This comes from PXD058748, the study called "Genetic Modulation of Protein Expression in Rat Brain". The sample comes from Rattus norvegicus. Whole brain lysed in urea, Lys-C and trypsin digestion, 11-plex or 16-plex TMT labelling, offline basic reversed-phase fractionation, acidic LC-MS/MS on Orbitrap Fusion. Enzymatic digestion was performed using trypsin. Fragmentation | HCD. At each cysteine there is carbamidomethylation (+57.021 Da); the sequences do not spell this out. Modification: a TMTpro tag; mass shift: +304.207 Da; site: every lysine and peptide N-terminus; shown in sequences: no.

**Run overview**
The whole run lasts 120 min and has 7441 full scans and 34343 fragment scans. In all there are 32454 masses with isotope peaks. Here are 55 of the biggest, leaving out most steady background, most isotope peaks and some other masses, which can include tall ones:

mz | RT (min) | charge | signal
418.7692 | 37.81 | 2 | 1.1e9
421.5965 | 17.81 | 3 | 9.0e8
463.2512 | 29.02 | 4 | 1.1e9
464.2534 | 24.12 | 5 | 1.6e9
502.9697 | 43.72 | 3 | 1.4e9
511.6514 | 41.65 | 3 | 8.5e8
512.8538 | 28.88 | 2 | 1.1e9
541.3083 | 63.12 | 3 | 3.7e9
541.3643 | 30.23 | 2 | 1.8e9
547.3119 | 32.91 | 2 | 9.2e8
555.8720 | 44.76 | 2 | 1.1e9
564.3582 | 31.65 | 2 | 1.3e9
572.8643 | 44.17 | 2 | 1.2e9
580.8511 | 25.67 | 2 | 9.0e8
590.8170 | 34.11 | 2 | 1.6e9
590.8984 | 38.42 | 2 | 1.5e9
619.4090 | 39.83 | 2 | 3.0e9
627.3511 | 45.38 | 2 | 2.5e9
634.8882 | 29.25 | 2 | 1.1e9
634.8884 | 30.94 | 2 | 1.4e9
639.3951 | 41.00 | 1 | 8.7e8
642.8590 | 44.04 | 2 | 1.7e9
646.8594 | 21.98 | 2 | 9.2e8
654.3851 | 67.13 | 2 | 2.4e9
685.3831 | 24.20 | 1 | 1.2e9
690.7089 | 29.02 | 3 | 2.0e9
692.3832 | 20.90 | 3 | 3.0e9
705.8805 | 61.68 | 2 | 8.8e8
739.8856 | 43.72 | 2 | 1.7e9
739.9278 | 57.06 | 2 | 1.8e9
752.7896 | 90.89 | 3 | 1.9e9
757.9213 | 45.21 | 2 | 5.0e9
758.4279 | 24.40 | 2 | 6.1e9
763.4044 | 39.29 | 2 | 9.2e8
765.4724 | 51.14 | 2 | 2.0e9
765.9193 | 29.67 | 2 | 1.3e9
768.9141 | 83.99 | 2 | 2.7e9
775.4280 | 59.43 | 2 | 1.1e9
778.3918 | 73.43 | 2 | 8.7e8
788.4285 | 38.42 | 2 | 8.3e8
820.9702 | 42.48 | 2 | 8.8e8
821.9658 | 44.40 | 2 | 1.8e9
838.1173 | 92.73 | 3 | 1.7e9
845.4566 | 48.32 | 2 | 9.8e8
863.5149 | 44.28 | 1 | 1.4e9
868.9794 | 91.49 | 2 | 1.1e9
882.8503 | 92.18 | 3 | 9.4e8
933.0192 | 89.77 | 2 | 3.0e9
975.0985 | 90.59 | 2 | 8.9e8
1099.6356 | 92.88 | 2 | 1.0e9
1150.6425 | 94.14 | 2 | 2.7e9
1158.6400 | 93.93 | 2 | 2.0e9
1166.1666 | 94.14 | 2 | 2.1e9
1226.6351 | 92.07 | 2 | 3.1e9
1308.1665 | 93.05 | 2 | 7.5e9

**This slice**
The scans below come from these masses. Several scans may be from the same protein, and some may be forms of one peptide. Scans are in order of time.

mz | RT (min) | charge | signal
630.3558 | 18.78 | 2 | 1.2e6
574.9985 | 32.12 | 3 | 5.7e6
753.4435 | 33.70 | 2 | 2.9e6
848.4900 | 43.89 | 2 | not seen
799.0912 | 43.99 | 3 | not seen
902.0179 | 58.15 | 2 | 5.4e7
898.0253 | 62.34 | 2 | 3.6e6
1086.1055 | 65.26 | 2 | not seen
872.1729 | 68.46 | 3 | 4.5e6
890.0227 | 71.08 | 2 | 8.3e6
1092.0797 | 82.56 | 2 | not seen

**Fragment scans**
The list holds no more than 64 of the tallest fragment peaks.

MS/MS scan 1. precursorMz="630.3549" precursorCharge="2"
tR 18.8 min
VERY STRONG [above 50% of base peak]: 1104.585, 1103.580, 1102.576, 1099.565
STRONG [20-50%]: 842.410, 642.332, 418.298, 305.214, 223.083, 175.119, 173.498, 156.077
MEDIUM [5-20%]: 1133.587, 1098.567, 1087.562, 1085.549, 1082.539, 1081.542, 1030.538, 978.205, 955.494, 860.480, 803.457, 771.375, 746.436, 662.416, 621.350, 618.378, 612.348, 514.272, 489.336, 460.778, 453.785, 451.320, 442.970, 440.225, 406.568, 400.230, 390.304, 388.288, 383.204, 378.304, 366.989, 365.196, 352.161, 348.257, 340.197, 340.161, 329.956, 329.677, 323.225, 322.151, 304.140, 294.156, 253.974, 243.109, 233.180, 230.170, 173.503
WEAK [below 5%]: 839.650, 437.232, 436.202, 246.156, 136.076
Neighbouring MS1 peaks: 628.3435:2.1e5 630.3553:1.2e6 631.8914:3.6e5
Hits:
* LAEQGGPGAR (confidence 99%)
Peak assignments: y1 at 175.119 | internal QGG at 243.109 | y2 at 246.156 | intact tag at 305.214 | internal QGGP at 340.161 | y4-NH3 at 383.204 | a1 at 390.304 | y4 at 400.230 | b1 at 418.298 | y5-NH3 at 440.225 | b2 at 489.336 | y6 at 514.272 | b3 at 618.378 | precursor-H2O^2 at 621.350 | y7 at 642.332 | b4 at 746.436 | y8 at 771.375 | b5 at 803.457 | y9 at 842.410 | b6 at 860.480

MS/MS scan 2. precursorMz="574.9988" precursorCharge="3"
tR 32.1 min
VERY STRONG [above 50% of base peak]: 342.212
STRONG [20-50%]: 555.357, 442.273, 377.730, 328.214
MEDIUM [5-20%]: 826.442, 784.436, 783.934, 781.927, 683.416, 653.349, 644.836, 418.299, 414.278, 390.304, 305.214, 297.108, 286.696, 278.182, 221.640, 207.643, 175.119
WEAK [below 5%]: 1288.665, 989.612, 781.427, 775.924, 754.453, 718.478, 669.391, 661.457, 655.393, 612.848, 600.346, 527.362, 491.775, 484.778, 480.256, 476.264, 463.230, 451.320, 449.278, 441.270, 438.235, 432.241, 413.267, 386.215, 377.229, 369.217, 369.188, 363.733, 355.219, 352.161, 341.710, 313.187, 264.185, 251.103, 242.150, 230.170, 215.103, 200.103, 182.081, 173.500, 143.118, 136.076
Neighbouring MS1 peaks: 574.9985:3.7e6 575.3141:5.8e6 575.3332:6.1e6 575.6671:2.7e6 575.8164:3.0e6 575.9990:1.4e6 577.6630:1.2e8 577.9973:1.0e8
Hits:
* IPPERPETLPNR (confidence 99%)
Peak assignments: y1 at 175.119 | intact tag at 305.214 | y3-NH3 at 369.188 | y3 at 386.215 | a1 at 390.304 | b1 at 418.299 | b5^2 at 449.278 | y8^2 at 491.775 | y5 at 600.346 | b8^2 at 612.848 | y11-NH3^2 at 644.836 | y11^2 at 653.349 | b9^2 at 669.391 | y7 at 826.442 | y11-NH3 at 1288.665

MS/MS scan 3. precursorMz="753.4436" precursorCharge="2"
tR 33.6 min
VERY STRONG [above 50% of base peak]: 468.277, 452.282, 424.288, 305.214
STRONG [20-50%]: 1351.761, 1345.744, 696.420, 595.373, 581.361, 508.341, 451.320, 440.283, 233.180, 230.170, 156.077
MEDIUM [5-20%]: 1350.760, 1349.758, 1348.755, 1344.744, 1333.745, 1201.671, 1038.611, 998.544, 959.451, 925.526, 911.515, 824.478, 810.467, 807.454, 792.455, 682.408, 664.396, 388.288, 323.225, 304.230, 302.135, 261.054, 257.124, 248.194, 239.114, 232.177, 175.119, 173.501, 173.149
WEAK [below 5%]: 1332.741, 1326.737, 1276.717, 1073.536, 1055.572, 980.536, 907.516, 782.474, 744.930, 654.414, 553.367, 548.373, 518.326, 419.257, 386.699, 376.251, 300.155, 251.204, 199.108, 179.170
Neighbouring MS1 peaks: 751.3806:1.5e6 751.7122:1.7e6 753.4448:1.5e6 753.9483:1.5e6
Hits:
* YLTQTSGK (confidence 99%)
Peak assignments: intact tag at 305.214 | a1 at 440.283 | y1 at 451.320 | b1 at 468.277 | y2 at 508.341 | a2 at 553.367 | b2 at 581.361 | y3 at 595.373 | a3 at 654.414 | b3-H2O at 664.396 | b3 at 682.408 | y4 at 696.420 | precursor-NH3^2 at 744.930 | a4 at 782.474 | b4-H2O at 792.455 | y5-NH3 at 807.454 | b4 at 810.467 | y5 at 824.478 | y6-H2O at 907.516 | b5 at 911.515 | y6 at 925.526 | b6-H2O at 980.536 | b6 at 998.544 | y7 at 1038.611 | b7 at 1055.572

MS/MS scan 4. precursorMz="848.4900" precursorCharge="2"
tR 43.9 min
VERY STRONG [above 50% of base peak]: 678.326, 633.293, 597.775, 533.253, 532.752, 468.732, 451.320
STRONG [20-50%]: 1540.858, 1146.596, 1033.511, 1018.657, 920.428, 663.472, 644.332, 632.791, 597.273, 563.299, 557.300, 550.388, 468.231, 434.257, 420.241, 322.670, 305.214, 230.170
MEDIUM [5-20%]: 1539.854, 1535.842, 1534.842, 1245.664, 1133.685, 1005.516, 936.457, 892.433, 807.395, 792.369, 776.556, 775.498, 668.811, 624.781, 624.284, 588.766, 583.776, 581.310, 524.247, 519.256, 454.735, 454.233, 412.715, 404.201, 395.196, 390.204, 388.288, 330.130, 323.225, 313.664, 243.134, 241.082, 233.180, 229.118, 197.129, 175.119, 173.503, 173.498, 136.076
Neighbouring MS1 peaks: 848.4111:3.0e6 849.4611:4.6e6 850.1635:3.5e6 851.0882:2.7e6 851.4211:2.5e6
Hits:
* EEDNQLIVK (confidence 99%)
Peak assignments: intact tag at 305.214 | b1 at 434.257 | y1 at 451.320 | y2 at 550.388 | b2 at 563.299 | y3 at 663.472 | b3 at 678.326 | y4 at 776.556 | b4 at 792.369 | a5 at 892.433 | b5 at 920.428 | a6 at 1005.516 | y6 at 1018.657 | b6 at 1033.511 | y7 at 1133.685 | b7 at 1146.596 | b8 at 1245.664

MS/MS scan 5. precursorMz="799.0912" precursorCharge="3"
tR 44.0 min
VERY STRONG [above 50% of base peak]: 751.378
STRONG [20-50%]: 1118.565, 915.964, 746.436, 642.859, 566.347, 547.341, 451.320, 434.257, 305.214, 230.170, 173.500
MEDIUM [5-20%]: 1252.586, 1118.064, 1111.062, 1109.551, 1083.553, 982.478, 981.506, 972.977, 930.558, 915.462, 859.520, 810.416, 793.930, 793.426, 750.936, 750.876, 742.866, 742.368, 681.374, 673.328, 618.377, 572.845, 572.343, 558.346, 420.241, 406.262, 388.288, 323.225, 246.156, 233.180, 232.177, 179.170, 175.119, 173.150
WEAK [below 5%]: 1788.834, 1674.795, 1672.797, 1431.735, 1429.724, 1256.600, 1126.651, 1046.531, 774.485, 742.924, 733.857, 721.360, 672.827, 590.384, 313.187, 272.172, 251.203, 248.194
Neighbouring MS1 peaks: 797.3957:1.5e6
Hits:
* ELAQIAGRPTEDEDDK (confidence 99%)
Peak assignments: intact tag at 305.214 | internal LAQ at 313.187 | a1 at 406.262 | b1 at 434.257 | y1 at 451.320 | b2 at 547.341 | y2 at 566.347 | b8^2 at 572.343 | b8^2+i at 572.845 | a3 at 590.384 | b3 at 618.377 | y3 at 681.374 | b4 at 746.436 | b12^2 at 793.426 | b12^2+i at 793.930 | y4 at 810.416 | b5 at 859.520 | b14^2 at 915.462 | y14-H2O^2 at 915.964 | b6 at 930.558 | b15^2 at 972.977 | y15^2 at 981.506 | b8-NH3 at 1126.651 | y8 at 1252.586

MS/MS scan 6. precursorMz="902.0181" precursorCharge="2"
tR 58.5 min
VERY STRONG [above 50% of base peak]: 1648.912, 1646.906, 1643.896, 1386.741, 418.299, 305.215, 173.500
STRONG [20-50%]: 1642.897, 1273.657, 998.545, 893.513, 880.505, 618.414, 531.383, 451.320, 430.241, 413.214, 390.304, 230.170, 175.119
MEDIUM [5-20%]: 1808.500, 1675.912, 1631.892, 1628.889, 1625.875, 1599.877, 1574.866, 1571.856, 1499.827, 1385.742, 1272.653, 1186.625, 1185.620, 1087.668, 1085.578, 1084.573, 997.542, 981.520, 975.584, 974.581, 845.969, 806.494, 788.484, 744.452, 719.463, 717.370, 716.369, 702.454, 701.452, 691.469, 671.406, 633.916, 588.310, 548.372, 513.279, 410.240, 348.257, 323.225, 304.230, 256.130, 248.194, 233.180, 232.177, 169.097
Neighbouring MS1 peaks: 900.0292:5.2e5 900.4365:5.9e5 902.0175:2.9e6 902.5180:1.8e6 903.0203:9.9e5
Hits:
* LLSTSPALQGTPASR (confidence 99%)
Peak assignments: y1 at 175.119 | internal SPA at 256.130 | intact tag at 305.215 | a1 at 390.304 | internal PALQ at 410.240 | y4-NH3 at 413.214 | b1 at 418.299 | y4 at 430.241 | y5-H2O at 513.279 | b2 at 531.383 | y6 at 588.310 | b3 at 618.414 | a4 at 691.469 | b4-H2O at 701.452 | y7 at 716.369 | b4 at 719.463 | b5-H2O at 788.484 | b5 at 806.494 | precursor-NH3^2 at 893.513 | b7 at 974.581 | y10 at 997.542 | y11 at 1084.573 | b8 at 1087.668 | y12 at 1185.620 | y13 at 1272.653 | y14 at 1385.742

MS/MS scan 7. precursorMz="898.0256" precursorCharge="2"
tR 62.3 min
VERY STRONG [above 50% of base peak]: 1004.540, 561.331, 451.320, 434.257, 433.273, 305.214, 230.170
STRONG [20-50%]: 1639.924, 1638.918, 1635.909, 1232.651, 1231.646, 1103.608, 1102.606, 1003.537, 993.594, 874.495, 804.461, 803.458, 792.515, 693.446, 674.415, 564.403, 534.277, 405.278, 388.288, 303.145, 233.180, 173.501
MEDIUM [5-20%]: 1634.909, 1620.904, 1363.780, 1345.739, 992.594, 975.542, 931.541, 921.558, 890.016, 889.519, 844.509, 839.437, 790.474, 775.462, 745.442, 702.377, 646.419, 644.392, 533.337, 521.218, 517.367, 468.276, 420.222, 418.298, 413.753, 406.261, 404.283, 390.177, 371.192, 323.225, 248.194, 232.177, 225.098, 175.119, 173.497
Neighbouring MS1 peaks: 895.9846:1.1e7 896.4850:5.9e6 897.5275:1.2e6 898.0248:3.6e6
Hits:
* QQLEAEVELK (confidence 99%)
Peak assignments: intact tag at 305.214 | internal QLE at 371.192 | a1 at 405.278 | b1 at 433.273 | y1 at 451.320 | a2 at 533.337 | b2 at 561.331 | y2 at 564.403 | a3 at 646.419 | b3 at 674.415 | y3 at 693.446 | a4 at 775.462 | y4 at 792.515 | b4 at 803.458 | b5 at 874.495 | precursor-NH3^2 at 889.519 | precursor-NH3^2+i at 890.016 | y5 at 921.558 | a6 at 975.542 | y6 at 992.594 | b6 at 1003.537 | b7 at 1102.606 | b7+i at 1103.608 | b8 at 1231.646

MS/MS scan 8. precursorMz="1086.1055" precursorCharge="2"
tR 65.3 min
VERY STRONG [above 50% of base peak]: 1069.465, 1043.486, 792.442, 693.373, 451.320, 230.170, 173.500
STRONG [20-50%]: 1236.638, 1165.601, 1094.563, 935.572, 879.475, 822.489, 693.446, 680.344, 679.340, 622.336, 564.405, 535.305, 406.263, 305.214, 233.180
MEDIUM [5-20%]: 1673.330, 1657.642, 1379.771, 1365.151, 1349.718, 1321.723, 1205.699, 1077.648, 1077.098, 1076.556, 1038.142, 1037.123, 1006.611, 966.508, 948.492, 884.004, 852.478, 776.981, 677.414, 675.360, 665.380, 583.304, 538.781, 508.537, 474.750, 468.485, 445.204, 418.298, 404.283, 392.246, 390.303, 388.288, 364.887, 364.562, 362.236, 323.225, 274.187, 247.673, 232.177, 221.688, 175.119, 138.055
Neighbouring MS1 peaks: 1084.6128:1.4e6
Hits:
* TESAVSSQAAIEELK (confidence 99%)
Peak assignments: intact tag at 305.214 | b1 at 406.263 | y1 at 451.320 | b2 at 535.305 | y2 at 564.405 | b3 at 622.336 | a4 at 665.380 | b4-H2O at 675.360 | b4 at 693.373 | y3 at 693.446 | b5 at 792.442 | y4 at 822.489 | b6 at 879.475 | y5 at 935.572 | b7-H2O at 948.492 | b7 at 966.508 | y6 at 1006.611 | b8-H2O at 1076.556 | precursor-H2O^2 at 1077.098 | y7 at 1077.648 | b8 at 1094.563 | b9 at 1165.601 | y8 at 1205.699 | b10 at 1236.638 | a11 at 1321.723 | b11 at 1349.718 | y10 at 1379.771

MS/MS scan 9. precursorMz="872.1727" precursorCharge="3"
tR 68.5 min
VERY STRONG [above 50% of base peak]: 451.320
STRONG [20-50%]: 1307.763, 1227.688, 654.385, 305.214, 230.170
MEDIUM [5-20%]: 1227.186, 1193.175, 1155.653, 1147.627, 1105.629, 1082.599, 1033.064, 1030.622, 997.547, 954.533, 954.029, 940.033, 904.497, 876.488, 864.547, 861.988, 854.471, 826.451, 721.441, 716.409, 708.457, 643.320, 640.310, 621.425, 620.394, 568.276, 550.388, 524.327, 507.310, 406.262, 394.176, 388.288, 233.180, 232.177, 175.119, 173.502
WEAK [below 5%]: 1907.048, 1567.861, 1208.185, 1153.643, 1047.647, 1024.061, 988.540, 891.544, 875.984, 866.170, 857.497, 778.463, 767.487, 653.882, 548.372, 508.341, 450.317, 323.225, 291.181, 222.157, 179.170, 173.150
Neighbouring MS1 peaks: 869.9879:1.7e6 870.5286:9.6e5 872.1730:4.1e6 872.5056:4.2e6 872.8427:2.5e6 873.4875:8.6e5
Hits:
* TTLTGLRPGTEYGVGVSAVK (confidence 99%)
Peak assignments: intact tag at 305.214 | b1 at 406.262 | y1 at 451.320 | b2 at 507.310 | b7^2 at 524.327 | y2 at 550.388 | b3 at 620.394 | y3 at 621.425 | y4 at 708.457 | b11^2 at 716.409 | b4 at 721.441 | b5 at 778.463 | b13^2 at 826.451 | y6 at 864.547 | precursor-H2O^3 at 866.170 | b14^2 at 875.984 | b14^2+i at 876.488 | b6 at 891.544 | b15^2 at 904.497 | b16^2 at 954.029 | b16^2+i at 954.533 | b17-H2O^2 at 988.540 | b17^2 at 997.547 | b18-H2O^2 at 1024.061 | b7-NH3 at 1030.622 | b18^2 at 1033.064 | b7 at 1047.647 | b19^2 at 1082.599 | precursor^2 at 1307.763 | y13 at 1567.861 | b16 at 1907.048

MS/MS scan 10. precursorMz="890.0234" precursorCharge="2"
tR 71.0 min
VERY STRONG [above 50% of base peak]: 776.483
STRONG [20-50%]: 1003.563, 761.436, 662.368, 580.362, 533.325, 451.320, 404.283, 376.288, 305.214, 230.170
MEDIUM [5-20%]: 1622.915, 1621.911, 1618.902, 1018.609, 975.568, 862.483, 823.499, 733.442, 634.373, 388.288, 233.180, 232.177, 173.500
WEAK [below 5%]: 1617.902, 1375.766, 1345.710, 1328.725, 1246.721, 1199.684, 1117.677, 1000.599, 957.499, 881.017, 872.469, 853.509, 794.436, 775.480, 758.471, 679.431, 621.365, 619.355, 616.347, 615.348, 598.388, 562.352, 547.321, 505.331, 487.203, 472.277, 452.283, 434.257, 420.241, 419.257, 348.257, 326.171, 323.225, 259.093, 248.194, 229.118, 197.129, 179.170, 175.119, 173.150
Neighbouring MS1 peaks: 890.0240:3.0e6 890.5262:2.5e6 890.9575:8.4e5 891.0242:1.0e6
Hits:
* VEEVELPVEK (confidence 99%)
Peak assignments: internal PV at 197.129 | internal EV at 229.118 | internal EE at 259.093 | intact tag at 305.214 | internal PVE at 326.171 | a1 at 376.288 | b1 at 404.283 | y1 at 451.320 | internal EEVE at 487.203 | a2 at 505.331 | b2 at 533.325 | y2-H2O at 562.352 | y2 at 580.362 | y8-NH3^2 at 615.348 | a3 at 634.373 | b3 at 662.368 | y3 at 679.431 | a4 at 733.442 | y4-H2O at 758.471 | b4 at 761.436 | y4 at 776.483 | b5-H2O at 872.469 | precursor-H2O^2 at 881.017 | a6 at 975.568 | y6-H2O at 1000.599 | b6 at 1003.563 | y6 at 1018.609 | y7 at 1117.677 | b8 at 1199.684 | y8 at 1246.721 | b9 at 1328.725 | y9 at 1375.766

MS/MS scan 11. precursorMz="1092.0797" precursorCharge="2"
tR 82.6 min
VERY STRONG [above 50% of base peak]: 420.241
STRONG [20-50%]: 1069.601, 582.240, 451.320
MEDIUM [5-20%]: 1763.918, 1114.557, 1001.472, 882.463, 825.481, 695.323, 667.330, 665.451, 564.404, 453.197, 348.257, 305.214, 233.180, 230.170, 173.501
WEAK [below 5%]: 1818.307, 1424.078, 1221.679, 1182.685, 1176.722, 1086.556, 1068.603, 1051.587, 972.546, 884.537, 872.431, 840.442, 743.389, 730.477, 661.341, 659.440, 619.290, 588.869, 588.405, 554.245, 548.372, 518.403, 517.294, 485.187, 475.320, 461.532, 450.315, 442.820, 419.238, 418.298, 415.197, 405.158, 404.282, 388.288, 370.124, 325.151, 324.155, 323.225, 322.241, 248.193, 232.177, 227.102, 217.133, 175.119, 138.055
Hits:
* DPPEEEIPFCTLK (confidence 99%)
Peak assignments: internal PE at 227.102 | intact tag at 305.214 | internal PPE at 324.155 | internal PFC at 405.158 | b1 at 420.241 | y1 at 451.320 | internal PPEE at 453.197 | internal PEEE at 485.187 | b2 at 517.294 | y2 at 564.404 | internal PPEEE at 582.240 | internal PFCTL at 619.290 | y3 at 665.451 | internal PPEEEI at 695.323 | b4 at 743.389 | y4 at 825.481 | b5 at 872.431 | y12^2 at 882.463 | y5 at 972.546 | b6 at 1001.472 | y6-H2O at 1051.587 | y6 at 1069.601 | a7 at 1086.556 | b7 at 1114.557 | y7 at 1182.685 | y12 at 1763.918

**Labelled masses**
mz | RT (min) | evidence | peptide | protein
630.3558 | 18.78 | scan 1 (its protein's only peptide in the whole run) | LAEQGGPGAR | Tars3 (rests on one peptide)
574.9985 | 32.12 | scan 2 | IPPERPETLPNR | Sh3kbp1
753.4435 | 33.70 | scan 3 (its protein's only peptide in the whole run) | YLTQTSGK | Gpx7 (rests on one peptide)
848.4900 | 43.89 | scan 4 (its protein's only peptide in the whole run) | EEDNQLIVK | Cd82 (rests on one peptide)
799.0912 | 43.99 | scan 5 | ELAQIAGRPTEDEDDK | Ppm1g
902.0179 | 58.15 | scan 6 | LLSTSPALQGTPASR | Ncdn
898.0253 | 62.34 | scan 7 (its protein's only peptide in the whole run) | QQLEAEVELK | Camsap1 (rests on one peptide)
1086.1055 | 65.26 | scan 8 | TESAVSSQAAIEELK | Sh3kbp1
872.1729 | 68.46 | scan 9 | TTLTGLRPGTEYGVGVSAVK | Tnc
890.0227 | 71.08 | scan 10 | VEEVELPVEK | Prmt1
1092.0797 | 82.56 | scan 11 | DPPEEEIPFCTLK | Uba6

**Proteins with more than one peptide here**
- Scans 2 and 8: 2 peptides of SH3 domain-containing kinase-binding protein 1 (Sh3kbp1, Q925Q9). These scans cover residues 408-419 and 643-657 of its 709 residues.